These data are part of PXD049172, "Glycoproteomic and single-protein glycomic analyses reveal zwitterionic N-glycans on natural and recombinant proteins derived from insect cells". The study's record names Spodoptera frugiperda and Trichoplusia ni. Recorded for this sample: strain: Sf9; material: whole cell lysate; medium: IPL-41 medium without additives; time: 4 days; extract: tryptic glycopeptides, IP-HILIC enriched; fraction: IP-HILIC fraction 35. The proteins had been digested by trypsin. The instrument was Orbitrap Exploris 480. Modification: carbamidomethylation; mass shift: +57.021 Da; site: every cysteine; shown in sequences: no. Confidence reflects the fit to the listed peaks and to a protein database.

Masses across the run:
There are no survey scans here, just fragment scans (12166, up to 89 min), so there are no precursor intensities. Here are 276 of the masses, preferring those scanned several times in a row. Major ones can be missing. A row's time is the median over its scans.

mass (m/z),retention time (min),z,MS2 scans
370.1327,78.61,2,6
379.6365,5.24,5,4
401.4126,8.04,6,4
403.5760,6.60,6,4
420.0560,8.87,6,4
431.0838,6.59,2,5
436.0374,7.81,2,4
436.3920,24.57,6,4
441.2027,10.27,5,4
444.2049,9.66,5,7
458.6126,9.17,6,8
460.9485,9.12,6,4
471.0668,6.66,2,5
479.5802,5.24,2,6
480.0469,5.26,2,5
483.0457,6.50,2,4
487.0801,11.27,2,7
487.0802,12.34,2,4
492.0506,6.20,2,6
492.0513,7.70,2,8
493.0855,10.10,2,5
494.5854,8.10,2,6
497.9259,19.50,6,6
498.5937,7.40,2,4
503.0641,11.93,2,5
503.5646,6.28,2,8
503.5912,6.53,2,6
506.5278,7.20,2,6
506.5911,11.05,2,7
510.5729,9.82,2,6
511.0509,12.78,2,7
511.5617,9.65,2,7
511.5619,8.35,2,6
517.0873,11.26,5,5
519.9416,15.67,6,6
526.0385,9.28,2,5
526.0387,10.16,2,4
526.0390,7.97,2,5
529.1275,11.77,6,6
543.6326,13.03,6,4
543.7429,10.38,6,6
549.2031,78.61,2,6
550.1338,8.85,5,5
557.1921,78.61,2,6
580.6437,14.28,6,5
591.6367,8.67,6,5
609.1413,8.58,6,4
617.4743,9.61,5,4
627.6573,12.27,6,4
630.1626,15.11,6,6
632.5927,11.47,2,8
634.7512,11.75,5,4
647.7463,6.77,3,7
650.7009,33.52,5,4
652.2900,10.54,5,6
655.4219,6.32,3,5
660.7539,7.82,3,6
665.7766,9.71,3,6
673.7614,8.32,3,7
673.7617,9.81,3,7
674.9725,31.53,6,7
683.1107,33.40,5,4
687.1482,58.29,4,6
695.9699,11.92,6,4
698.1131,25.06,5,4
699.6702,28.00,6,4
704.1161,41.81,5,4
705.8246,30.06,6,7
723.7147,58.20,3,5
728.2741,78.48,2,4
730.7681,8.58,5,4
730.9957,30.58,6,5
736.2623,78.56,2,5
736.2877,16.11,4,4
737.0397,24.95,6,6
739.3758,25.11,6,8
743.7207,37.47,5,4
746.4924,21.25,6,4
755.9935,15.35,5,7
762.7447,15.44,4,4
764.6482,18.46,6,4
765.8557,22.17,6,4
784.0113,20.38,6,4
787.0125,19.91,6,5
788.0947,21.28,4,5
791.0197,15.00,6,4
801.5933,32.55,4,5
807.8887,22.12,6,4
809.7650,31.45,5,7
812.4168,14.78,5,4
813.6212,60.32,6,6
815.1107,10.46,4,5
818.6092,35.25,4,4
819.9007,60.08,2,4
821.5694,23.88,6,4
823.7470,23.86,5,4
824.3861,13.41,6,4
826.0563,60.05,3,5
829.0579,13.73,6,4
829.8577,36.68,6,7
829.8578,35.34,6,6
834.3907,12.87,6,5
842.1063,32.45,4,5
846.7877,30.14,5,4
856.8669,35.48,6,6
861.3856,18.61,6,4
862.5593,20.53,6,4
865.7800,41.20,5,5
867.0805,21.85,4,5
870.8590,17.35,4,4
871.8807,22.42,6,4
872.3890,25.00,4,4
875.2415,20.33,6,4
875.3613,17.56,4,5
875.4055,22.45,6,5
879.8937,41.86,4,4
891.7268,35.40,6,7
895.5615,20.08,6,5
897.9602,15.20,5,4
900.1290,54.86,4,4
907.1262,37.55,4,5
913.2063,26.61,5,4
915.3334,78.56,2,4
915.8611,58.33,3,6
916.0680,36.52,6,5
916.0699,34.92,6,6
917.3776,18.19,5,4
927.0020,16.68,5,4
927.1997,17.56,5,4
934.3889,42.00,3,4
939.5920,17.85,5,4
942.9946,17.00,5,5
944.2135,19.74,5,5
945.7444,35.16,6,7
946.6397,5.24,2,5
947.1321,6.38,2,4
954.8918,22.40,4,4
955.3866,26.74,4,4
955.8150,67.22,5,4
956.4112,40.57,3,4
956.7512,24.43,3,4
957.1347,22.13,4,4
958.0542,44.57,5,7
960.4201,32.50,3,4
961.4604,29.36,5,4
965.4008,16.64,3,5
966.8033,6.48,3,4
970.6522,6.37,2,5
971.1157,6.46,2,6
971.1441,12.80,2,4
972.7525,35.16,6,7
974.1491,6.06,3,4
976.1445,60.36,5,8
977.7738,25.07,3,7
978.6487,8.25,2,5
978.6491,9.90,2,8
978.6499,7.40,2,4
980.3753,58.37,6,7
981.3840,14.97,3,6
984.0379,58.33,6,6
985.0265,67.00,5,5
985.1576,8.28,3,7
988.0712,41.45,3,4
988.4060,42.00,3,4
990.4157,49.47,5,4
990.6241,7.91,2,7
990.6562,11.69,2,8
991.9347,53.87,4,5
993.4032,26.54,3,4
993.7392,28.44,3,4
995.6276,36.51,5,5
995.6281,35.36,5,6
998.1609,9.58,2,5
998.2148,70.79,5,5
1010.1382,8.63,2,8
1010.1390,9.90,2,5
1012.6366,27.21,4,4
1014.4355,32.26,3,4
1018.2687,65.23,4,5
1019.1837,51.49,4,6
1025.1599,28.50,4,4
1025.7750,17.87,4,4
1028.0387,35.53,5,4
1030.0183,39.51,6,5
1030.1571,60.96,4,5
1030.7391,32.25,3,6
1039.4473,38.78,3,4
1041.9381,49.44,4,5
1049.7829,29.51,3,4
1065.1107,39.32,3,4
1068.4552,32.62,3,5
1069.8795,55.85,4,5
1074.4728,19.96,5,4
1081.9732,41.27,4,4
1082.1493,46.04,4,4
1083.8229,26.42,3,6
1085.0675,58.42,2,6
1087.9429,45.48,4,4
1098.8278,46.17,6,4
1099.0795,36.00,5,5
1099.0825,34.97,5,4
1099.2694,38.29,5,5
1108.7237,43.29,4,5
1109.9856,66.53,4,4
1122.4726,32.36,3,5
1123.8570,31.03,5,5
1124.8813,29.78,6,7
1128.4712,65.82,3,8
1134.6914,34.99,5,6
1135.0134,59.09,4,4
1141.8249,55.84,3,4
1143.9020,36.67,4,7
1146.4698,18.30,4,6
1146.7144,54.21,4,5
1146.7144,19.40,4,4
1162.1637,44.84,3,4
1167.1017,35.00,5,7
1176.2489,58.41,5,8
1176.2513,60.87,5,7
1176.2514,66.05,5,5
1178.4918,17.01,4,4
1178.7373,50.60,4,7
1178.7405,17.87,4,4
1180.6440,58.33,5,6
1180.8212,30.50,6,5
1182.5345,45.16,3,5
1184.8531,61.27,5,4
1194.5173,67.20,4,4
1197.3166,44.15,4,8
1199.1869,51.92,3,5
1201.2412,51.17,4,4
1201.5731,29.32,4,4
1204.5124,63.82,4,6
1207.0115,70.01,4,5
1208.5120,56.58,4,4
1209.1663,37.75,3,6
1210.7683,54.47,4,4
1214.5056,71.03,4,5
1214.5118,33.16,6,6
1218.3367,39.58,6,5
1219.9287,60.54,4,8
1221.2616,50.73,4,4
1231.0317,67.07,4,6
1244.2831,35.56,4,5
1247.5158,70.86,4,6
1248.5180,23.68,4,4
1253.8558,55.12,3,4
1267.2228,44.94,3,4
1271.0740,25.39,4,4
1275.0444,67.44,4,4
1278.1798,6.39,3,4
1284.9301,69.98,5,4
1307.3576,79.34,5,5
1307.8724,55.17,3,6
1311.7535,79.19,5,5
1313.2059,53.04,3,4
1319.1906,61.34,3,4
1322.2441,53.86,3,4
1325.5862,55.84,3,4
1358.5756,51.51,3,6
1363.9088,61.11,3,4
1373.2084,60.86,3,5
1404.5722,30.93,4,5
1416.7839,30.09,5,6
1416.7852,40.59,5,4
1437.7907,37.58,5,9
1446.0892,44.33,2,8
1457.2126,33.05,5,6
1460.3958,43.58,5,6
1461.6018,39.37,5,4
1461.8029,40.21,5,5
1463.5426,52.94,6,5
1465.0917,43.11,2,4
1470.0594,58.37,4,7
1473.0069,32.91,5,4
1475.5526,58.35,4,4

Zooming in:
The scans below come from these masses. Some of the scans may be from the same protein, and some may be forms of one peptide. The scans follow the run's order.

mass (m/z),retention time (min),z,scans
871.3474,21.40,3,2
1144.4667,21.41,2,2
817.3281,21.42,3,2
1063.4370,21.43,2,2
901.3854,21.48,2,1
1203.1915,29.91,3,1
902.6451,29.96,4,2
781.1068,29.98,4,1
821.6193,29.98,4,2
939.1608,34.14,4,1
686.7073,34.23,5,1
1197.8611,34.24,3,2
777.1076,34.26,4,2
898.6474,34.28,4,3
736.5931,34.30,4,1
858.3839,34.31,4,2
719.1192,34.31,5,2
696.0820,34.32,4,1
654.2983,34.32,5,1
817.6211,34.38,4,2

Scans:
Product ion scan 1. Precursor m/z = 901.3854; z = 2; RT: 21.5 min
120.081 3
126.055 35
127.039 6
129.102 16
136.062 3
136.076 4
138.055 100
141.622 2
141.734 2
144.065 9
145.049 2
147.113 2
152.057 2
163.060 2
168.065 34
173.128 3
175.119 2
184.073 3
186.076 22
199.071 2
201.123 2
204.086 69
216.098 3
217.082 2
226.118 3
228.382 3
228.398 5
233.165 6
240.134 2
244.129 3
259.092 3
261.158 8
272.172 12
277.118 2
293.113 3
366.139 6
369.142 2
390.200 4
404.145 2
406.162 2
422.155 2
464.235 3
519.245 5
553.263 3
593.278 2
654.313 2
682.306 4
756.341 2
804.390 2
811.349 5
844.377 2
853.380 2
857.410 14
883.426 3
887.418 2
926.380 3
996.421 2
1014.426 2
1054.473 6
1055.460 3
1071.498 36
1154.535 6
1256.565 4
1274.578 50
Suggested sequence: LFEEYEN[+730.2644]K
Assignment confidence: 90%
Alternative assignments: none
From: Carboxypeptidase (LOC118274807, A0A9R0DCT5)
Identified fragments: 147.113 [y1]; 553.263 [y4]; 261.158 [b2]; 390.200 [b3]; 519.245 [b4]; 682.306 [b5]; 811.349 [b6]; 129.102 [y1-H2O]; 244.129 [y2-NH3]; 233.165 [a2]; 654.313 [a5]; 138.055 [oxonium HexNAc fragment]; 144.065 [oxonium HexNAc fragment]; 168.065 [oxonium HexNAc-2H2O]; 186.076 [oxonium HexNAc-H2O]; 204.086 [oxonium HexNAc]; 366.139 [oxonium HexHexNAc]; 1071.498 [Y0]; 1274.578 [Y1]; 259.092 [int. EE]; 277.118 [int. FE]; 293.113 [int. EY]; 404.145 [int. EEY-H2O]; 406.162 [int. FEE]; 422.155 [int. EEY]; 120.081 [immonium F]; 136.076 [immonium Y]

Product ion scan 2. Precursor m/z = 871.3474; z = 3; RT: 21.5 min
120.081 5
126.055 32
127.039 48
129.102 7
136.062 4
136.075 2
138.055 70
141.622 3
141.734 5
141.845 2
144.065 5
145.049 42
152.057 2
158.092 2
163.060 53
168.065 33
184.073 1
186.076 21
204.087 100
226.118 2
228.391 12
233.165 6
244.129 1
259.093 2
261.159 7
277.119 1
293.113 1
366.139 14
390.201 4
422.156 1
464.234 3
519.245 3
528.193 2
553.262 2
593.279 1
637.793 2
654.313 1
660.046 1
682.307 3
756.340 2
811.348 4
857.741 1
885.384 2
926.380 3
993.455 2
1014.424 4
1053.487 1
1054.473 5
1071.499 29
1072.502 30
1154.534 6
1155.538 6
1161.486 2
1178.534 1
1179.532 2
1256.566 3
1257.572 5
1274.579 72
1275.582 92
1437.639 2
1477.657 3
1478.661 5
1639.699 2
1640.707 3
Suggested sequence: LFEEYEN[+1540.5285]K
Assignment confidence: 90%
Alternative assignments: none
From: Carboxypeptidase (LOC118274807, A0A9R0DCT5)
Identified fragments: 553.262 [y4]; 261.159 [b2]; 390.201 [b3]; 519.245 [b4]; 682.307 [b5]; 811.348 [b6]; 129.102 [y1-H2O]; 244.129 [y2-NH3]; 233.165 [a2]; 654.313 [a5]; 138.055 [oxonium HexNAc fragment]; 144.065 [oxonium HexNAc fragment]; 168.065 [oxonium HexNAc-2H2O]; 186.076 [oxonium HexNAc-H2O]; 204.087 [oxonium HexNAc]; 366.139 [oxonium HexHexNAc]; 528.193 [oxonium Hex2HexNAc]; 637.793 [Y1²⁺]; 1071.499 [Y0]; 1274.579 [Y1]; 1477.657 [Y2]; 1639.699 [Y3]; 259.093 [int. EE]; 277.119 [int. FE]; 293.113 [int. EY]; 422.156 [int. EEY]; 120.081 [immonium F]; 136.075 [immonium Y]; 1072.502 [Y0 iso1]; 1275.582 [Y1 iso1]; 1478.661 [Y2 iso1]; 1640.707 [Y3 iso1]

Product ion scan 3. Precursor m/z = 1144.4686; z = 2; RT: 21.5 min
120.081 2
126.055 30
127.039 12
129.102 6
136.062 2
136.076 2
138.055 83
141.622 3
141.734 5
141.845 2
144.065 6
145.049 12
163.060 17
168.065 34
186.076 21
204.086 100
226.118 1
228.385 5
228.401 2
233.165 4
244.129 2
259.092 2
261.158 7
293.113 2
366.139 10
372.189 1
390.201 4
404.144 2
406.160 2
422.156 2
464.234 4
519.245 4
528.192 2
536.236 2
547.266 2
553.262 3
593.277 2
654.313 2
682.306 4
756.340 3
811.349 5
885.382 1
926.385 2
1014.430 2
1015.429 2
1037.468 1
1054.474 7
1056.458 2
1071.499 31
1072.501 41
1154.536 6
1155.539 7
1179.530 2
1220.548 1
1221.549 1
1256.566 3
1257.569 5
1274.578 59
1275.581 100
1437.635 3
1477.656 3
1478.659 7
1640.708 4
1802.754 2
Suggested sequence: LFEEYEN[+1216.4229]K
Assignment confidence: 90%
Alternative assignments: none
From: Carboxypeptidase (LOC118274807, A0A9R0DCT5)
Identified fragments: 553.262 [y4]; 261.158 [b2]; 390.201 [b3]; 519.245 [b4]; 682.306 [b5]; 811.349 [b6]; 129.102 [y1-H2O]; 244.129 [y2-NH3]; 536.236 [y4-NH3]; 372.189 [b3-H2O]; 233.165 [a2]; 654.313 [a5]; 138.055 [oxonium HexNAc fragment]; 144.065 [oxonium HexNAc fragment]; 168.065 [oxonium HexNAc-2H2O]; 186.076 [oxonium HexNAc-H2O]; 204.086 [oxonium HexNAc]; 366.139 [oxonium HexHexNAc]; 528.192 [oxonium Hex2HexNAc]; 1071.499 [Y0]; 1274.578 [Y1]; 1477.656 [Y2]; 259.092 [int. EE]; 293.113 [int. EY]; 404.144 [int. EEY-H2O]; 406.160 [int. FEE]; 422.156 [int. EEY]; 120.081 [immonium F]; 136.076 [immonium Y]; 1072.501 [Y0 iso1]

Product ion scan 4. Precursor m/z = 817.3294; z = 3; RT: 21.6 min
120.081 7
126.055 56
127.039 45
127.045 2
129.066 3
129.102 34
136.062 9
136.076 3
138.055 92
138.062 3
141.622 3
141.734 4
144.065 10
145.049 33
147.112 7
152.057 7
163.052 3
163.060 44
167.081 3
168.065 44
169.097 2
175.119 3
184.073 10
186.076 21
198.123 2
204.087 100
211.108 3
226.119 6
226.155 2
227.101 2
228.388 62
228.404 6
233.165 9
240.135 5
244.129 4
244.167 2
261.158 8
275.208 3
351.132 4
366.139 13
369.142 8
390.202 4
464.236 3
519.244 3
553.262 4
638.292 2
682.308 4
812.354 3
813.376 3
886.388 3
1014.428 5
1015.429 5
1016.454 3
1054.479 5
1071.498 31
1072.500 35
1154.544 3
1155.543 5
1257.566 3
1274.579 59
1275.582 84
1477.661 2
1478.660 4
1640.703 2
Suggested sequence: LFEEYEN[+1378.4757]K
Assignment confidence: 90%
Alternative assignments: none
From: Carboxypeptidase (LOC118274807, A0A9R0DCT5)
Identified fragments: 147.112 [y1]; 553.262 [y4]; 261.158 [b2]; 390.202 [b3]; 519.244 [b4]; 682.308 [b5]; 129.102 [y1-H2O]; 244.129 [y2-NH3]; 233.165 [a2]; 138.055 [oxonium HexNAc fragment]; 144.065 [oxonium HexNAc fragment]; 168.065 [oxonium HexNAc-2H2O]; 186.076 [oxonium HexNAc-H2O]; 204.087 [oxonium HexNAc]; 366.139 [oxonium HexHexNAc]; 1071.498 [Y0]; 1274.579 [Y1]; 1477.661 [Y2]; 120.081 [immonium F]; 136.076 [immonium Y]; 1072.500 [Y0 iso1]; 1275.582 [Y1 iso1]; 1478.660 [Y2 iso1]

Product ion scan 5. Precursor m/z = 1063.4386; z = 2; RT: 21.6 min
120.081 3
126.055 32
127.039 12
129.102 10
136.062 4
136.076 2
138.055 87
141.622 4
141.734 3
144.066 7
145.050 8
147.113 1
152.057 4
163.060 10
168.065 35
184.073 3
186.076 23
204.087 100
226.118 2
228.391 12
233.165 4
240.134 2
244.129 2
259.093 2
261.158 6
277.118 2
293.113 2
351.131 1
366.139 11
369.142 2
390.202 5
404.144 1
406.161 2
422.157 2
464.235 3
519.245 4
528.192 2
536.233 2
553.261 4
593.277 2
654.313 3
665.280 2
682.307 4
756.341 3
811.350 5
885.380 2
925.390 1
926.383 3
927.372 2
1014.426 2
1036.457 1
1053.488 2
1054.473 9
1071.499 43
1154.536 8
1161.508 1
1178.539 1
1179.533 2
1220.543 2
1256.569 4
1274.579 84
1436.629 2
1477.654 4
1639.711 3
Suggested sequence: LFEEYEN[+1054.3700]K
Assignment confidence: 90%
Alternative assignments: none
From: Carboxypeptidase (LOC118274807, A0A9R0DCT5)
Identified fragments: 147.113 [y1]; 553.261 [y4]; 261.158 [b2]; 390.202 [b3]; 519.245 [b4]; 682.307 [b5]; 811.350 [b6]; 925.390 [b7]; 129.102 [y1-H2O]; 244.129 [y2-NH3]; 536.233 [y4-NH3]; 665.280 [y5-NH3]; 233.165 [a2]; 654.313 [a5]; 138.055 [oxonium HexNAc fragment]; 144.066 [oxonium HexNAc fragment]; 168.065 [oxonium HexNAc-2H2O]; 186.076 [oxonium HexNAc-H2O]; 204.087 [oxonium HexNAc]; 366.139 [oxonium HexHexNAc]; 528.192 [oxonium Hex2HexNAc]; 1071.499 [Y0]; 1274.579 [Y1]; 1477.654 [Y2]; 1639.711 [Y3]; 259.093 [int. EE]; 277.118 [int. FE]; 293.113 [int. EY]; 404.144 [int. EEY-H2O]; 406.161 [int. FEE]; 422.157 [int. EEY]; 120.081 [immonium F]; 136.076 [immonium Y]

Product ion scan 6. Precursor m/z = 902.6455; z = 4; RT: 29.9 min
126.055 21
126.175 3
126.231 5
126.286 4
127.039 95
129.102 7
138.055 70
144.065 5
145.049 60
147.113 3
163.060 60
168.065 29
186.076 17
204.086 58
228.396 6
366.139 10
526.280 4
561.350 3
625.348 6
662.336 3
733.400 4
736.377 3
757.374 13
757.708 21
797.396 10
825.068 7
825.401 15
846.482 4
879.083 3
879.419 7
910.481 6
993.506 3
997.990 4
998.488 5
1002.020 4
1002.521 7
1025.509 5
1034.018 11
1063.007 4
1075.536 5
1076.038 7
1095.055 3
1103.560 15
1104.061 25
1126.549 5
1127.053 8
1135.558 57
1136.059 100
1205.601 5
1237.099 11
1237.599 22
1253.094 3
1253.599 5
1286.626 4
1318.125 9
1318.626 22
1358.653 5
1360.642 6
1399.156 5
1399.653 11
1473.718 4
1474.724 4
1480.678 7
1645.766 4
Suggested sequence: KM[+15.9949]IHVGDLPFHN[+1540.5285]GTEVEK
Assignment confidence: 90%
Alternative assignments: none
From: Carboxypeptidase (LOC118274807, A0A9R0DCT5)
Identified fragments: 147.113 [y1]; 662.336 [y6]; 526.280 [b4]; 625.348 [b5]; 797.396 [b7]; 910.481 [b8]; 129.102 [y1-H2O]; 561.350 [b5-CH4SO]; 733.400 [b7-CH4SO]; 846.482 [b8-CH4SO]; 138.055 [oxonium HexNAc fragment]; 144.065 [oxonium HexNAc fragment]; 168.065 [oxonium HexNAc-2H2O]; 186.076 [oxonium HexNAc-H2O]; 204.086 [oxonium HexNAc]; 366.139 [oxonium HexHexNAc]; 757.374 [Y1³⁺]; 825.068 [Y2³⁺]; 879.083 [Y3³⁺]; 1034.018 [Y0²⁺]; 1135.558 [Y1²⁺]; 1237.099 [Y2²⁺]; 1318.125 [Y3²⁺]; 1399.156 [Y4²⁺]; 757.708 [Y1³⁺ iso1]; 825.401 [Y2³⁺ iso1]; 879.419 [Y3³⁺ iso1]; 1136.059 [Y1²⁺ iso1]; 1237.599 [Y2²⁺ iso1]; 1318.626 [Y3²⁺ iso1]; 1399.653 [Y4²⁺ iso1]

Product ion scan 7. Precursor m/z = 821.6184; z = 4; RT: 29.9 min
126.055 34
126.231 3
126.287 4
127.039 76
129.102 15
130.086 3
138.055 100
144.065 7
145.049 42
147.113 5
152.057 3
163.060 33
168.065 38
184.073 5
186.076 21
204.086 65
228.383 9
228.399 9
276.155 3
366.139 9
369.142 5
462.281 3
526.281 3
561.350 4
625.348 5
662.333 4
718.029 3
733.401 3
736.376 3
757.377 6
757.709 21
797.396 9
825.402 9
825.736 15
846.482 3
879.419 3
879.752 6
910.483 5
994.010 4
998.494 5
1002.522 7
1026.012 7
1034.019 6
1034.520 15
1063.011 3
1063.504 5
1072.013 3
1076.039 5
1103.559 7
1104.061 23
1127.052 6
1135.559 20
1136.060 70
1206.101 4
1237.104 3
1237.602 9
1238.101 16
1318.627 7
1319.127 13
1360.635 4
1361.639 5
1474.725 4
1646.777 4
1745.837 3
Suggested sequence: KM[+15.9949]IHVGDLPFHN[+1216.4229]GTEVEK
Assignment confidence: 90%
Alternative assignments: none
From: Carboxypeptidase (LOC118274807, A0A9R0DCT5)
Identified fragments: 147.113 [y1]; 276.155 [y2]; 662.333 [y6]; 526.281 [b4]; 625.348 [b5]; 797.396 [b7]; 910.483 [b8]; 129.102 [y1-H2O]; 130.086 [y1-NH3]; 462.281 [b4-CH4SO]; 561.350 [b5-CH4SO]; 733.401 [b7-CH4SO]; 846.482 [b8-CH4SO]; 138.055 [oxonium HexNAc fragment]; 144.065 [oxonium HexNAc fragment]; 168.065 [oxonium HexNAc-2H2O]; 186.076 [oxonium HexNAc-H2O]; 204.086 [oxonium HexNAc]; 366.139 [oxonium HexHexNAc]; 757.377 [Y1³⁺]; 1034.019 [Y0²⁺]; 1135.559 [Y1²⁺]; 1237.104 [Y2²⁺]

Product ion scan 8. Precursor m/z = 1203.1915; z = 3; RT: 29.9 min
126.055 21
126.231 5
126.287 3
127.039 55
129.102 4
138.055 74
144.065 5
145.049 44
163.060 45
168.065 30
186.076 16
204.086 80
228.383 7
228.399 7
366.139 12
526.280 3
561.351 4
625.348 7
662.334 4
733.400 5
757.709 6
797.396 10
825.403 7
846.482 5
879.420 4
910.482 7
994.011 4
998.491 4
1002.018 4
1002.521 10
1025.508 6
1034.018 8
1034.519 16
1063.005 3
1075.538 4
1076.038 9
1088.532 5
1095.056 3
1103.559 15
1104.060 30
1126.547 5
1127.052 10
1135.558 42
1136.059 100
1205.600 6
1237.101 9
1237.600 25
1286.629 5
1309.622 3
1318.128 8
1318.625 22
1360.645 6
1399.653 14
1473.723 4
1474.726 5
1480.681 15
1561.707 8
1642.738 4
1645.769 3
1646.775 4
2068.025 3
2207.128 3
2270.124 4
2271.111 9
Suggested sequence: KM[+15.9949]IHVGDLPFHN[+1540.5285]GTEVEK
Assignment confidence: 90%
Alternative assignments: none
From: Carboxypeptidase (LOC118274807, A0A9R0DCT5)
Identified fragments: 662.334 [y6]; 526.280 [b4]; 625.348 [b5]; 797.396 [b7]; 910.482 [b8]; 129.102 [y1-H2O]; 561.351 [b5-CH4SO]; 733.400 [b7-CH4SO]; 846.482 [b8-CH4SO]; 138.055 [oxonium HexNAc fragment]; 144.065 [oxonium HexNAc fragment]; 168.065 [oxonium HexNAc-2H2O]; 186.076 [oxonium HexNAc-H2O]; 204.086 [oxonium HexNAc]; 366.139 [oxonium HexHexNAc]; 1034.018 [Y0²⁺]; 1135.558 [Y1²⁺]; 1237.101 [Y2²⁺]; 1318.128 [Y3²⁺]; 2270.124 [Y1]; 1034.519 [Y0²⁺ iso1]; 1136.059 [Y1²⁺ iso1]; 1237.600 [Y2²⁺ iso1]; 1318.625 [Y3²⁺ iso1]; 2271.111 [Y1 iso1]

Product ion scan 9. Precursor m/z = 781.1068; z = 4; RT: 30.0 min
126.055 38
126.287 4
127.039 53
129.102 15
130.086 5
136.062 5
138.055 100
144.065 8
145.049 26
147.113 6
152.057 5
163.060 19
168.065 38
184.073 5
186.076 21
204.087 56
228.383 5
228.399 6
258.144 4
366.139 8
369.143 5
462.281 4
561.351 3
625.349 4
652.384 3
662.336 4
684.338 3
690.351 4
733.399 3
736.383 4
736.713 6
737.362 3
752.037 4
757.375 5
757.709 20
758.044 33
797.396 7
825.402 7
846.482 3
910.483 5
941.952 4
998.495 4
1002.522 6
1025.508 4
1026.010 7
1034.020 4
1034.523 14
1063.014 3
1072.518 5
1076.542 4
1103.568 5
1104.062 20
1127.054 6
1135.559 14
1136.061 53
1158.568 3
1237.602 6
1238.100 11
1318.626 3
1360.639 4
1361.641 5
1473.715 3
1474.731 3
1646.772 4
Suggested sequence: KM[+15.9949]IHVGDLPFHN[+1054.3700]GTEVEK
Assignment confidence: 90%
Alternative assignments: none
From: Carboxypeptidase (LOC118274807, A0A9R0DCT5)
Identified fragments: 147.113 [y1]; 662.336 [y6]; 625.349 [b5]; 797.396 [b7]; 910.483 [b8]; 129.102 [y1-H2O]; 130.086 [y1-NH3]; 258.144 [y2-H2O]; 684.338 [y12-H2O²⁺]; 462.281 [b4-CH4SO]; 561.351 [b5-CH4SO]; 733.399 [b7-CH4SO]; 846.482 [b8-CH4SO]; 138.055 [oxonium HexNAc fragment]; 144.065 [oxonium HexNAc fragment]; 168.065 [oxonium HexNAc-2H2O]; 186.076 [oxonium HexNAc-H2O]; 204.087 [oxonium HexNAc]; 366.139 [oxonium HexHexNAc]; 757.375 [Y1³⁺]; 1034.020 [Y0²⁺]; 1135.559 [Y1²⁺]

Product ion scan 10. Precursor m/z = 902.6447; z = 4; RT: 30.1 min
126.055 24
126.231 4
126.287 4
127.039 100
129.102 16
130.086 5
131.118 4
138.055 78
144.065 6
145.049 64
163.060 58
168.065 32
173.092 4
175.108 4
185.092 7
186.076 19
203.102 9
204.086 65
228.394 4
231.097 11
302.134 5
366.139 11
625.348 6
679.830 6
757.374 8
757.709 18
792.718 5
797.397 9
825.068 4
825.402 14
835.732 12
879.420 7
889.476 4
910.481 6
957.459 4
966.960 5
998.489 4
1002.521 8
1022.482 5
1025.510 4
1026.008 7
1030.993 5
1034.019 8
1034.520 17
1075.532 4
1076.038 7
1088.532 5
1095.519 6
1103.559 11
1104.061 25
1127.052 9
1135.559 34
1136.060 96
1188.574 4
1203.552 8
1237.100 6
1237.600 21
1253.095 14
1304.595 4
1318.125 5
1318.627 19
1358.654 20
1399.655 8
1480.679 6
Suggested sequence: unassigned

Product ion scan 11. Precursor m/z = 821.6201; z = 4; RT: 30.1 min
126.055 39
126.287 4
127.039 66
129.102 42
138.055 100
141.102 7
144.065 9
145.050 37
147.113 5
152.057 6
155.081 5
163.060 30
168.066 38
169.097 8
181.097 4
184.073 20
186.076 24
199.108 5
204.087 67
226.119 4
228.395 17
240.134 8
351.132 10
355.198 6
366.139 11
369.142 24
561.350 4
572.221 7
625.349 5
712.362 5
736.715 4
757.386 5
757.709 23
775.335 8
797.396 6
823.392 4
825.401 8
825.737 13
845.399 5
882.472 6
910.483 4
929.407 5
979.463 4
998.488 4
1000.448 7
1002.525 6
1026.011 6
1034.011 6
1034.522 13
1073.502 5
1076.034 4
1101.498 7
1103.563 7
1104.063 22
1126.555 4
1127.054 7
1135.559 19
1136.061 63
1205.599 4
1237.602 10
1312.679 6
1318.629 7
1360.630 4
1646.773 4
Suggested sequence: KM[+15.9949]IHVGDLPFHN[+1216.4229]GTEVEK
Assignment confidence: 90%
Alternative assignments: none
From: Carboxypeptidase (LOC118274807, A0A9R0DCT5)
Identified fragments: 147.113 [y1]; 625.349 [b5]; 797.396 [b7]; 910.483 [b8]; 129.102 [y1-H2O]; 561.350 [b5-CH4SO]; 138.055 [oxonium HexNAc fragment]; 144.065 [oxonium HexNAc fragment]; 168.066 [oxonium HexNAc-2H2O]; 186.076 [oxonium HexNAc-H2O]; 204.087 [oxonium HexNAc]; 366.139 [oxonium HexHexNAc]; 757.386 [Y1³⁺]; 1034.011 [Y0²⁺]; 1135.559 [Y1²⁺]; 1034.522 [Y0²⁺ iso1]

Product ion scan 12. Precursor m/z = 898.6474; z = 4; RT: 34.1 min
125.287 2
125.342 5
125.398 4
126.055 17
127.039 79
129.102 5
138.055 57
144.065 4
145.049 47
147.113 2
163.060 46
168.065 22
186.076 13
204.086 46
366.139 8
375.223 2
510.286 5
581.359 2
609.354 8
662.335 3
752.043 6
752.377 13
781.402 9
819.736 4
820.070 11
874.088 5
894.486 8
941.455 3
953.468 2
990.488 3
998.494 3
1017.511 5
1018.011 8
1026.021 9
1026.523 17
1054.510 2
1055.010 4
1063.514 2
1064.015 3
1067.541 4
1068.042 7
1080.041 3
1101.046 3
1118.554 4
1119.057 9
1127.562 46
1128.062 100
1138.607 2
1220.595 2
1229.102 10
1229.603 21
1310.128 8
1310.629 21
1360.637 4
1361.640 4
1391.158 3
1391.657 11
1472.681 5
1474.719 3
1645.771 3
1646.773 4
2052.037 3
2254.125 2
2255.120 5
Suggested sequence: KMIHVGDLPFHN[+1540.5285]GTEVEK
Assignment confidence: 90%
Alternative assignments: none
From: Carboxypeptidase (LOC118274807, A0A9R0DCT5)
Identified fragments: 147.113 [y1]; 375.223 [y3]; 662.335 [y6]; 510.286 [b4]; 609.354 [b5]; 781.402 [b7]; 894.486 [b8]; 1138.607 [b10]; 129.102 [y1-H2O]; 953.468 [y17-NH3²⁺]; 581.359 [a5]; 138.055 [oxonium HexNAc fragment]; 144.065 [oxonium HexNAc fragment]; 168.065 [oxonium HexNAc-2H2O]; 186.076 [oxonium HexNAc-H2O]; 204.086 [oxonium HexNAc]; 366.139 [oxonium HexHexNAc]; 752.043 [Y1³⁺]; 819.736 [Y2³⁺]; 1026.021 [Y0²⁺]; 1127.562 [Y1²⁺]; 1229.102 [Y2²⁺]; 1310.128 [Y3²⁺]; 1391.158 [Y4²⁺]; 2254.125 [Y1]; 752.377 [Y1³⁺ iso1]; 820.070 [Y2³⁺ iso1]; 1026.523 [Y0²⁺ iso1]; 1128.062 [Y1²⁺ iso1]; 1229.603 [Y2²⁺ iso1]; 1310.629 [Y3²⁺ iso1]; 2255.120 [Y1 iso1]

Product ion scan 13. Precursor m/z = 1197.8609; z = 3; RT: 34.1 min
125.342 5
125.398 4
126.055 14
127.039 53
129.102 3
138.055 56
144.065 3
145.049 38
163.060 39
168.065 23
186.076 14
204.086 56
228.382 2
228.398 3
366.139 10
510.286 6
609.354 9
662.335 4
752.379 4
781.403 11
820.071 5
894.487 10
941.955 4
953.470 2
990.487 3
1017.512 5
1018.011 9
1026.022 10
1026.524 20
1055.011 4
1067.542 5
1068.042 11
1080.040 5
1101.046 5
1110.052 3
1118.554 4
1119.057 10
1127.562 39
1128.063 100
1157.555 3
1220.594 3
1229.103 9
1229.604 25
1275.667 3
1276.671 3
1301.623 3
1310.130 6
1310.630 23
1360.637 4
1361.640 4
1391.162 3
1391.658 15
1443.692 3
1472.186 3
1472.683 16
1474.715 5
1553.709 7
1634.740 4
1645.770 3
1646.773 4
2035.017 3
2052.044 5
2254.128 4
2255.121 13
Suggested sequence: KMIHVGDLPFHN[+1540.5285]GTEVEK
Assignment confidence: 90%
Alternative assignments: none
From: Carboxypeptidase (LOC118274807, A0A9R0DCT5)
Identified fragments: 662.335 [y6]; 1157.555 [y10]; 510.286 [b4]; 609.354 [b5]; 781.403 [b7]; 894.487 [b8]; 1275.667 [b11]; 129.102 [y1-H2O]; 953.470 [y17-NH3²⁺]; 138.055 [oxonium HexNAc fragment]; 144.065 [oxonium HexNAc fragment]; 168.065 [oxonium HexNAc-2H2O]; 186.076 [oxonium HexNAc-H2O]; 204.086 [oxonium HexNAc]; 366.139 [oxonium HexHexNAc]; 1026.022 [Y0²⁺]; 1127.562 [Y1²⁺]; 1229.103 [Y2²⁺]; 1310.130 [Y3²⁺]; 1391.162 [Y4²⁺]; 1472.186 [Y5²⁺]; 2254.128 [Y1]; 1026.524 [Y0²⁺ iso1]; 1128.063 [Y1²⁺ iso1]; 1276.671 [b11 iso1]

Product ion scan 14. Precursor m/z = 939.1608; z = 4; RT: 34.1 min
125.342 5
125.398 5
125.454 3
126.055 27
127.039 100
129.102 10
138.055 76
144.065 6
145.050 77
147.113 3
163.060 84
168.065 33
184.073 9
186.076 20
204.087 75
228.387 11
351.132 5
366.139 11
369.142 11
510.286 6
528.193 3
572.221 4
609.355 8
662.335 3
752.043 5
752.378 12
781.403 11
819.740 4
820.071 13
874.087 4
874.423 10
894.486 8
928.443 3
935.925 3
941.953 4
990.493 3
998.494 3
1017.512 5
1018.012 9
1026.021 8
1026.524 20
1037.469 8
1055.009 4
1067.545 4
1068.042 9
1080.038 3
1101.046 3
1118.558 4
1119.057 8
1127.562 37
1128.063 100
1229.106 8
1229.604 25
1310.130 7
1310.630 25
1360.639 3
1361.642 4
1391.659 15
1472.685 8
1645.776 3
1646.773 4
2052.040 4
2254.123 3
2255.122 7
Suggested sequence: KMIHVGDLPFHN[+1702.5813]GTEVEK
Assignment confidence: 90%
Alternative assignments: none
From: Carboxypeptidase (LOC118274807, A0A9R0DCT5)
Identified fragments: 147.113 [y1]; 662.335 [y6]; 510.286 [b4]; 609.355 [b5]; 781.403 [b7]; 894.486 [b8]; 129.102 [y1-H2O]; 138.055 [oxonium HexNAc fragment]; 144.065 [oxonium HexNAc fragment]; 168.065 [oxonium HexNAc-2H2O]; 186.076 [oxonium HexNAc-H2O]; 204.087 [oxonium HexNAc]; 366.139 [oxonium HexHexNAc]; 528.193 [oxonium Hex2HexNAc]; 752.043 [Y1³⁺]; 819.740 [Y2³⁺]; 1026.021 [Y0²⁺]; 1127.562 [Y1²⁺]; 1229.106 [Y2²⁺]; 1310.130 [Y3²⁺]; 2254.123 [Y1]; 752.378 [Y1³⁺ iso1]; 2255.122 [Y1 iso1]

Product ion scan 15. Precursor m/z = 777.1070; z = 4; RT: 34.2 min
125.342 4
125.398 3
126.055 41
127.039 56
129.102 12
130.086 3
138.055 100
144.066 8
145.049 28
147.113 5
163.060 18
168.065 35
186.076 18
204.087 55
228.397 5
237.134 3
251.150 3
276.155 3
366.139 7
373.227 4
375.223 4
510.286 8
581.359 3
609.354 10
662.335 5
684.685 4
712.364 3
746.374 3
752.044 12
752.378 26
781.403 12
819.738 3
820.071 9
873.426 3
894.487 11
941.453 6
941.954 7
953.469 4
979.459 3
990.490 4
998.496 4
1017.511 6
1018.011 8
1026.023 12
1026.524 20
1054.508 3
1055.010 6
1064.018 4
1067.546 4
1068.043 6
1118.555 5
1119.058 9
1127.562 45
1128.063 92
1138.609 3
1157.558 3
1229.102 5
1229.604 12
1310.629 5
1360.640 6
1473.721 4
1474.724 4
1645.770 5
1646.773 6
Suggested sequence: KMIHVGDLPFHN[+1054.3700]GTEVEK
Assignment confidence: 90%
Alternative assignments: none
From: Carboxypeptidase (LOC118274807, A0A9R0DCT5)
Identified fragments: 147.113 [y1]; 276.155 [y2]; 375.223 [y3]; 662.335 [y6]; 1157.558 [y10]; 373.227 [b3]; 510.286 [b4]; 609.354 [b5]; 781.403 [b7]; 894.487 [b8]; 1138.609 [b10]; 129.102 [y1-H2O]; 130.086 [y1-NH3]; 953.469 [y17-NH3²⁺]; 581.359 [a5]; 138.055 [oxonium HexNAc fragment]; 144.066 [oxonium HexNAc fragment]; 168.065 [oxonium HexNAc-2H2O]; 186.076 [oxonium HexNAc-H2O]; 204.087 [oxonium HexNAc]; 366.139 [oxonium HexHexNAc]; 752.044 [Y1³⁺]; 819.738 [Y2³⁺]; 1026.023 [Y0²⁺]; 1127.562 [Y1²⁺]; 1229.102 [Y2²⁺]; 237.134 [int. HV]; 251.150 [int. IH]; 752.378 [Y1³⁺ iso1]; 820.071 [Y2³⁺ iso1]; 1026.524 [Y0²⁺ iso1]; 1128.063 [Y1²⁺ iso1]; 1229.604 [Y2²⁺ iso1]

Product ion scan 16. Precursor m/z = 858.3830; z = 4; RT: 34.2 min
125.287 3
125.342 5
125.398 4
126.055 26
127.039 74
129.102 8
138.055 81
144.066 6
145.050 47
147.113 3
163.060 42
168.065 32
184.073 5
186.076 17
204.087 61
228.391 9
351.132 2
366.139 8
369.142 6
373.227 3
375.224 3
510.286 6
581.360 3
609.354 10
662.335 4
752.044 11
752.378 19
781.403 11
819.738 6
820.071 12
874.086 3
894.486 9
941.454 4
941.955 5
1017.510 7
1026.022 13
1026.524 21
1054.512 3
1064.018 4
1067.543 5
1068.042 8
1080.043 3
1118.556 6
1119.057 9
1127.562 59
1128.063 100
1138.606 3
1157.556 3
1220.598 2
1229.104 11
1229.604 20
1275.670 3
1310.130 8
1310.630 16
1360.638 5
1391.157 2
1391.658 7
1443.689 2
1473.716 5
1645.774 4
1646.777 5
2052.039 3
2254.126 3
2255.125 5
Suggested sequence: KMIHVGDLPFHN[+1378.4757]GTEVEK via the M+1 peak
Assignment confidence: 90%
Alternative assignments: none
From: Carboxypeptidase (LOC118274807, A0A9R0DCT5)
Identified fragments: 147.113 [y1]; 375.224 [y3]; 662.335 [y6]; 1157.556 [y10]; 373.227 [b3]; 510.286 [b4]; 609.354 [b5]; 781.403 [b7]; 894.486 [b8]; 1138.606 [b10]; 1275.670 [b11]; 129.102 [y1-H2O]; 581.360 [a5]; 138.055 [oxonium HexNAc fragment]; 144.066 [oxonium HexNAc fragment]; 168.065 [oxonium HexNAc-2H2O]; 186.076 [oxonium HexNAc-H2O]; 204.087 [oxonium HexNAc]; 366.139 [oxonium HexHexNAc]; 752.044 [Y1³⁺]; 819.738 [Y2³⁺]; 1026.022 [Y0²⁺]; 1127.562 [Y1²⁺]; 1229.104 [Y2²⁺]; 1310.130 [Y3²⁺]; 1391.157 [Y4²⁺]; 2254.126 [Y1]; 752.378 [Y1³⁺ iso1]; 820.071 [Y2³⁺ iso1]; 1026.524 [Y0²⁺ iso1]; 1128.063 [Y1²⁺ iso1]; 1229.604 [Y2²⁺ iso1]; 1310.630 [Y3²⁺ iso1]; 1391.658 [Y4²⁺ iso1]; 2255.125 [Y1 iso1]

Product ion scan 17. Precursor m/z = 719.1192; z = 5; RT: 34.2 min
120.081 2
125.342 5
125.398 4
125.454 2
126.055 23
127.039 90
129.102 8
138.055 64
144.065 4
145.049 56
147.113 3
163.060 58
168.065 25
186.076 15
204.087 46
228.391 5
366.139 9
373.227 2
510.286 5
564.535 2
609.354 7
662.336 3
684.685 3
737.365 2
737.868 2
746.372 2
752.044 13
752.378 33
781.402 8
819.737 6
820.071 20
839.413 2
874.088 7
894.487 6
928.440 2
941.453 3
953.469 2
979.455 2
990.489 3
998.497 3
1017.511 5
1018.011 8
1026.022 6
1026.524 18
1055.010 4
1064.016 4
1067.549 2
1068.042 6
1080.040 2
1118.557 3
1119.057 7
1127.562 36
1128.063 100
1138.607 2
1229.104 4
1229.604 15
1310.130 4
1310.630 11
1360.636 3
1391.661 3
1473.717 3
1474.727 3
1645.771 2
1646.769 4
Suggested sequence: KMIHVGDLPFHN[+1540.5285]GTEVEK
Assignment confidence: 90%
Alternative assignments: none
From: Carboxypeptidase (LOC118274807, A0A9R0DCT5)
Identified fragments: 147.113 [y1]; 662.336 [y6]; 373.227 [b3]; 510.286 [b4]; 609.354 [b5]; 781.402 [b7]; 894.487 [b8]; 1138.607 [b10]; 129.102 [y1-H2O]; 953.469 [y17-NH3²⁺]; 138.055 [oxonium HexNAc fragment]; 144.065 [oxonium HexNAc fragment]; 168.065 [oxonium HexNAc-2H2O]; 186.076 [oxonium HexNAc-H2O]; 204.087 [oxonium HexNAc]; 366.139 [oxonium HexHexNAc]; 752.044 [Y1³⁺]; 819.737 [Y2³⁺]; 1026.022 [Y0²⁺]; 1127.562 [Y1²⁺]; 1229.104 [Y2²⁺]; 1310.130 [Y3²⁺]; 120.081 [immonium F]; 752.378 [Y1³⁺ iso1]; 1310.630 [Y3²⁺ iso1]

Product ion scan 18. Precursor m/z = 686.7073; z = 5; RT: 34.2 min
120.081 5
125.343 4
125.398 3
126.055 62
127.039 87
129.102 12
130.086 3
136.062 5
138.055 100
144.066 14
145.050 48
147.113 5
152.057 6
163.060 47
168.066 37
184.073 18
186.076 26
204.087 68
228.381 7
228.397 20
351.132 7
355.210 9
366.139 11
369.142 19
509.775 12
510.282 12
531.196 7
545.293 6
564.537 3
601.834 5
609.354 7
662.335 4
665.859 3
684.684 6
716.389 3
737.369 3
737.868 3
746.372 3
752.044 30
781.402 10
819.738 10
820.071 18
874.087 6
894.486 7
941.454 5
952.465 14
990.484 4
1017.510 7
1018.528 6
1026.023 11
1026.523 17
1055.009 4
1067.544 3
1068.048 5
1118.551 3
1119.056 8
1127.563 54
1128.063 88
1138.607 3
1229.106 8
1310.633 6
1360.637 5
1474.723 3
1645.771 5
Suggested sequence: KMIHVGDLPFHN[+1378.4757]GTEVEK
Assignment confidence: 90%
Alternative assignments: none
From: Carboxypeptidase (LOC118274807, A0A9R0DCT5)
Identified fragments: 147.113 [y1]; 662.335 [y6]; 510.282 [b4]; 609.354 [b5]; 781.402 [b7]; 894.486 [b8]; 1138.607 [b10]; 129.102 [y1-H2O]; 130.086 [y1-NH3]; 138.055 [oxonium HexNAc fragment]; 144.066 [oxonium HexNAc fragment]; 168.066 [oxonium HexNAc-2H2O]; 186.076 [oxonium HexNAc-H2O]; 204.087 [oxonium HexNAc]; 366.139 [oxonium HexHexNAc]; 752.044 [Y1³⁺]; 819.738 [Y2³⁺]; 1026.023 [Y0²⁺]; 1127.563 [Y1²⁺]; 1229.106 [Y2²⁺]; 120.081 [immonium F]; 820.071 [Y2³⁺ iso1]; 1026.523 [Y0²⁺ iso1]; 1128.063 [Y1²⁺ iso1]

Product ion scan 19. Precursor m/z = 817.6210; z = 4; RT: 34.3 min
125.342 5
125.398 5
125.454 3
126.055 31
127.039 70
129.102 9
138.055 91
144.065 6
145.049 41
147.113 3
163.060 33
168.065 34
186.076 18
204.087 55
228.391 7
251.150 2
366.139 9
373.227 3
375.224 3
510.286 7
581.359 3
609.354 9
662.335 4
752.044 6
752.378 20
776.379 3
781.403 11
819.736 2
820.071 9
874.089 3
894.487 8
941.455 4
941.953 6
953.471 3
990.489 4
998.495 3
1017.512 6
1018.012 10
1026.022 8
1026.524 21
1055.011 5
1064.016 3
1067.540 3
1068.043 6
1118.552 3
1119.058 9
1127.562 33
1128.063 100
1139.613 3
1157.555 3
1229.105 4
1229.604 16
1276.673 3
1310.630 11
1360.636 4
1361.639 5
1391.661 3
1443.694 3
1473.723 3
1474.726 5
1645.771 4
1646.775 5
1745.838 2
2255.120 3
Suggested sequence: KMIHVGDLPFHN[+1216.4229]GTEVEK
Assignment confidence: 90%
Alternative assignments: none
From: Carboxypeptidase (LOC118274807, A0A9R0DCT5)
Identified fragments: 147.113 [y1]; 375.224 [y3]; 662.335 [y6]; 776.379 [y7]; 1157.555 [y10]; 373.227 [b3]; 510.286 [b4]; 609.354 [b5]; 781.403 [b7]; 894.487 [b8]; 129.102 [y1-H2O]; 581.359 [a5]; 138.055 [oxonium HexNAc fragment]; 144.065 [oxonium HexNAc fragment]; 168.065 [oxonium HexNAc-2H2O]; 186.076 [oxonium HexNAc-H2O]; 204.087 [oxonium HexNAc]; 366.139 [oxonium HexHexNAc]; 752.044 [Y1³⁺]; 819.736 [Y2³⁺]; 1026.022 [Y0²⁺]; 1127.562 [Y1²⁺]; 1229.105 [Y2²⁺]

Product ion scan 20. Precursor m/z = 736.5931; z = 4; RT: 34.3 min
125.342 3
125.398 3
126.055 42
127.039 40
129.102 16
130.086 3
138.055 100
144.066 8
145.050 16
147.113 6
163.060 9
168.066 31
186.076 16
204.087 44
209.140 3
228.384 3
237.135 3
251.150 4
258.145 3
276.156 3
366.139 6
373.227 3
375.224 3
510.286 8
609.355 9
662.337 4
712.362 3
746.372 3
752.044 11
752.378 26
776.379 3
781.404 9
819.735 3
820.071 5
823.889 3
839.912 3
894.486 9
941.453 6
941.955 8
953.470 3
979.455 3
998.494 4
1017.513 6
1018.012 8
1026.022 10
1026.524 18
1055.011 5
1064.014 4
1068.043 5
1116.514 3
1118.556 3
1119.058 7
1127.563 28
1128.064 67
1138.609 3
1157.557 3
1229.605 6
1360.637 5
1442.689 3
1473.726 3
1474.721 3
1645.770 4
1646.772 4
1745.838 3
Suggested sequence: KMIHVGDLPFHN[+892.3172]GTEVEK
Assignment confidence: 90%
Alternative assignments: none
From: Carboxypeptidase (LOC118274807, A0A9R0DCT5)
Identified fragments: 147.113 [y1]; 276.156 [y2]; 375.224 [y3]; 662.337 [y6]; 776.379 [y7]; 1157.557 [y10]; 1442.689 [y13]; 839.912 [y15²⁺]; 373.227 [b3]; 510.286 [b4]; 609.355 [b5]; 781.404 [b7]; 894.486 [b8]; 1138.609 [b10]; 129.102 [y1-H2O]; 130.086 [y1-NH3]; 258.145 [y2-H2O]; 953.470 [y17-NH3²⁺]; 138.055 [oxonium HexNAc fragment]; 144.066 [oxonium HexNAc fragment]; 168.066 [oxonium HexNAc-2H2O]; 186.076 [oxonium HexNAc-H2O]; 204.087 [oxonium HexNAc]; 366.139 [oxonium HexHexNAc]; 752.044 [Y1³⁺]; 819.735 [Y2³⁺]; 1026.022 [Y0²⁺]; 1127.563 [Y1²⁺]; 209.140 [int. HV-CO]; 237.135 [int. HV]; 251.150 [int. IH]; 752.378 [Y1³⁺ iso1]; 820.071 [Y2³⁺ iso1]; 1026.524 [Y0²⁺ iso1]; 1128.064 [Y1²⁺ iso1]

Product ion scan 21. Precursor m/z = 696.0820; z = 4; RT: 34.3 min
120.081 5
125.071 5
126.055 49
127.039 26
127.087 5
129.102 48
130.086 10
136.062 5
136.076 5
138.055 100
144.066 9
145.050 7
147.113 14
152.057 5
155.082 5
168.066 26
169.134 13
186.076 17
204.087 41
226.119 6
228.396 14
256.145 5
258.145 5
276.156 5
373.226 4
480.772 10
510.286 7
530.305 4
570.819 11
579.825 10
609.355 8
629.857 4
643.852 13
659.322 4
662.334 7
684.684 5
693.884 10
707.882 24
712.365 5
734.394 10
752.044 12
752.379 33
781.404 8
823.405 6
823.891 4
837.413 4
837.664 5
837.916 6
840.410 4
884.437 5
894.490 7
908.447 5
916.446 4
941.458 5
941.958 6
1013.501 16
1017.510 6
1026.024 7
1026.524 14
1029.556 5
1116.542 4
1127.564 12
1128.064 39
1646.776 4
Suggested sequence: KMIHVGDLPFHN[+730.2644]GTEVEK
Assignment confidence: 90%
Alternative assignments: none
From: Carboxypeptidase (LOC118274807, A0A9R0DCT5)
Identified fragments: 147.113 [y1]; 276.156 [y2]; 662.334 [y6]; 373.226 [b3]; 510.286 [b4]; 609.355 [b5]; 781.404 [b7]; 894.490 [b8]; 129.102 [y1-H2O]; 130.086 [y1-NH3]; 258.145 [y2-H2O]; 138.055 [oxonium HexNAc fragment]; 144.066 [oxonium HexNAc fragment]; 168.066 [oxonium HexNAc-2H2O]; 186.076 [oxonium HexNAc-H2O]; 204.087 [oxonium HexNAc]; 752.044 [Y1³⁺]; 1026.024 [Y0²⁺]; 1127.564 [Y1²⁺]; 120.081 [immonium F]; 1026.524 [Y0²⁺ iso1]

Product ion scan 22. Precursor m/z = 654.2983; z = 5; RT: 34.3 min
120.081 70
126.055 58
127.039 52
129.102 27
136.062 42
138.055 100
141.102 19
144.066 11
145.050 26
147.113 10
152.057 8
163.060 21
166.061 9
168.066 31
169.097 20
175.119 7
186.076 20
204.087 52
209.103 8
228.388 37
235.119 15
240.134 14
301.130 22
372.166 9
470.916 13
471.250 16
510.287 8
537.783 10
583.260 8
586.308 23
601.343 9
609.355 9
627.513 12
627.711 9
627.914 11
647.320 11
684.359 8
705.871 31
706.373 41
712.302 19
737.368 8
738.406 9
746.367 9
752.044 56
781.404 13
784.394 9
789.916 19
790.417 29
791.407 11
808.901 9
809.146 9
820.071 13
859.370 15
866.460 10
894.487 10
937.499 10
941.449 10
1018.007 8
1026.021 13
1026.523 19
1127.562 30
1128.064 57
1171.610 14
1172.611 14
Suggested sequence: KMIHVGDLPFHN[+1216.4229]GTEVEK
Assignment confidence: 90%
Alternative assignments: none
From: Carboxypeptidase (LOC118274807, A0A9R0DCT5)
Identified fragments: 147.113 [y1]; 510.287 [b4]; 609.355 [b5]; 781.404 [b7]; 894.487 [b8]; 129.102 [y1-H2O]; 138.055 [oxonium HexNAc fragment]; 144.066 [oxonium HexNAc fragment]; 168.066 [oxonium HexNAc-2H2O]; 186.076 [oxonium HexNAc-H2O]; 204.087 [oxonium HexNAc]; 752.044 [Y1³⁺]; 1026.021 [Y0²⁺]; 1127.562 [Y1²⁺]; 120.081 [immonium F]; 1026.523 [Y0²⁺ iso1]; 1128.064 [Y1²⁺ iso1]

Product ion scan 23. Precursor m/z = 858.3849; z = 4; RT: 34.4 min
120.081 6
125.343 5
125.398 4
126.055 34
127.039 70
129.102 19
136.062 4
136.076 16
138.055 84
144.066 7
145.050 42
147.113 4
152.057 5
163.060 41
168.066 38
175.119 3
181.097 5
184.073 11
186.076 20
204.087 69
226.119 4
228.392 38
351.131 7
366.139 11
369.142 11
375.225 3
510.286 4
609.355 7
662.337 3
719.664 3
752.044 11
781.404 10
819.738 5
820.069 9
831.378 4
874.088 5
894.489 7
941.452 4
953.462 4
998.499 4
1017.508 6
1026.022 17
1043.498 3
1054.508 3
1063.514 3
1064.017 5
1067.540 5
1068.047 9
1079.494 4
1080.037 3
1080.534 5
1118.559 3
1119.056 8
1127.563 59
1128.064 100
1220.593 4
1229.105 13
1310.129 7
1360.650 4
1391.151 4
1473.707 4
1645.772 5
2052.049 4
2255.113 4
Suggested sequence: KMIHVGDLPFHN[+1378.4757]GTEVEK via the M+1 peak
Assignment confidence: 90%
Alternative assignments: none
From: Carboxypeptidase (LOC118274807, A0A9R0DCT5)
Identified fragments: 147.113 [y1]; 375.225 [y3]; 662.337 [y6]; 510.286 [b4]; 609.355 [b5]; 781.404 [b7]; 894.489 [b8]; 129.102 [y1-H2O]; 953.462 [y17-NH3²⁺]; 138.055 [oxonium HexNAc fragment]; 144.066 [oxonium HexNAc fragment]; 168.066 [oxonium HexNAc-2H2O]; 186.076 [oxonium HexNAc-H2O]; 204.087 [oxonium HexNAc]; 366.139 [oxonium HexHexNAc]; 752.044 [Y1³⁺]; 819.738 [Y2³⁺]; 1026.022 [Y0²⁺]; 1127.563 [Y1²⁺]; 1229.105 [Y2²⁺]; 1310.129 [Y3²⁺]; 1391.151 [Y4²⁺]; 120.081 [immonium F]; 820.069 [Y2³⁺ iso1]; 1128.064 [Y1²⁺ iso1]

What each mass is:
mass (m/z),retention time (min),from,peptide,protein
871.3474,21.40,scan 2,LFEEYEN[+1540.5285]K,Carboxypeptidase (A0A9R0DCT5)
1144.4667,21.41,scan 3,LFEEYEN[+1216.4229]K,Carboxypeptidase (A0A9R0DCT5)
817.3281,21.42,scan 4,LFEEYEN[+1378.4757]K,Carboxypeptidase (A0A9R0DCT5)
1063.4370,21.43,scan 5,LFEEYEN[+1054.3700]K,Carboxypeptidase (A0A9R0DCT5)
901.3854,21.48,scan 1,LFEEYEN[+730.2644]K,Carboxypeptidase (A0A9R0DCT5)
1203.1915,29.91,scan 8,KM[+15.9949]IHVGDLPFHN[+1540.5285]GTEVEK,Carboxypeptidase (A0A9R0DCT5)
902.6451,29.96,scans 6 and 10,KM[+15.9949]IHVGDLPFHN[+1540.5285]GTEVEK,Carboxypeptidase (A0A9R0DCT5)
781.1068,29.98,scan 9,KM[+15.9949]IHVGDLPFHN[+1054.3700]GTEVEK,Carboxypeptidase (A0A9R0DCT5)
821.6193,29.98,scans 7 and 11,KM[+15.9949]IHVGDLPFHN[+1216.4229]GTEVEK,Carboxypeptidase (A0A9R0DCT5)
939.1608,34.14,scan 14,KMIHVGDLPFHN[+1702.5813]GTEVEK,Carboxypeptidase (A0A9R0DCT5)
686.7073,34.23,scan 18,KMIHVGDLPFHN[+1378.4757]GTEVEK,Carboxypeptidase (A0A9R0DCT5)
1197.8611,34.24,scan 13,KMIHVGDLPFHN[+1540.5285]GTEVEK,Carboxypeptidase (A0A9R0DCT5)
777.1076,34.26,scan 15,KMIHVGDLPFHN[+1054.3700]GTEVEK,Carboxypeptidase (A0A9R0DCT5)
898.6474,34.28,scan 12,KMIHVGDLPFHN[+1540.5285]GTEVEK,Carboxypeptidase (A0A9R0DCT5)
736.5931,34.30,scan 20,KMIHVGDLPFHN[+892.3172]GTEVEK,Carboxypeptidase (A0A9R0DCT5)
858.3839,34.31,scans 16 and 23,KMIHVGDLPFHN[+1378.4757]GTEVEK via the M+1 peak,Carboxypeptidase (A0A9R0DCT5)
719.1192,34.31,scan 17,KMIHVGDLPFHN[+1540.5285]GTEVEK,Carboxypeptidase (A0A9R0DCT5)
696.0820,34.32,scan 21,KMIHVGDLPFHN[+730.2644]GTEVEK,Carboxypeptidase (A0A9R0DCT5)
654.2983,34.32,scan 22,KMIHVGDLPFHN[+1216.4229]GTEVEK,Carboxypeptidase (A0A9R0DCT5)
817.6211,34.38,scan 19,KMIHVGDLPFHN[+1216.4229]GTEVEK,Carboxypeptidase (A0A9R0DCT5)

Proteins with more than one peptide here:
- Scans 1, 2, 3, 4, 5, 6, 7, 8, 9, 11, 12, 13, 14, 15, 16, 17, 18, 19, 20, 21, 22 and 23: 2 peptides of Carboxypeptidase (LOC118274807, A0A9R0DCT5). These scans cover residues 263-270 and 337-354 of its 477 residues.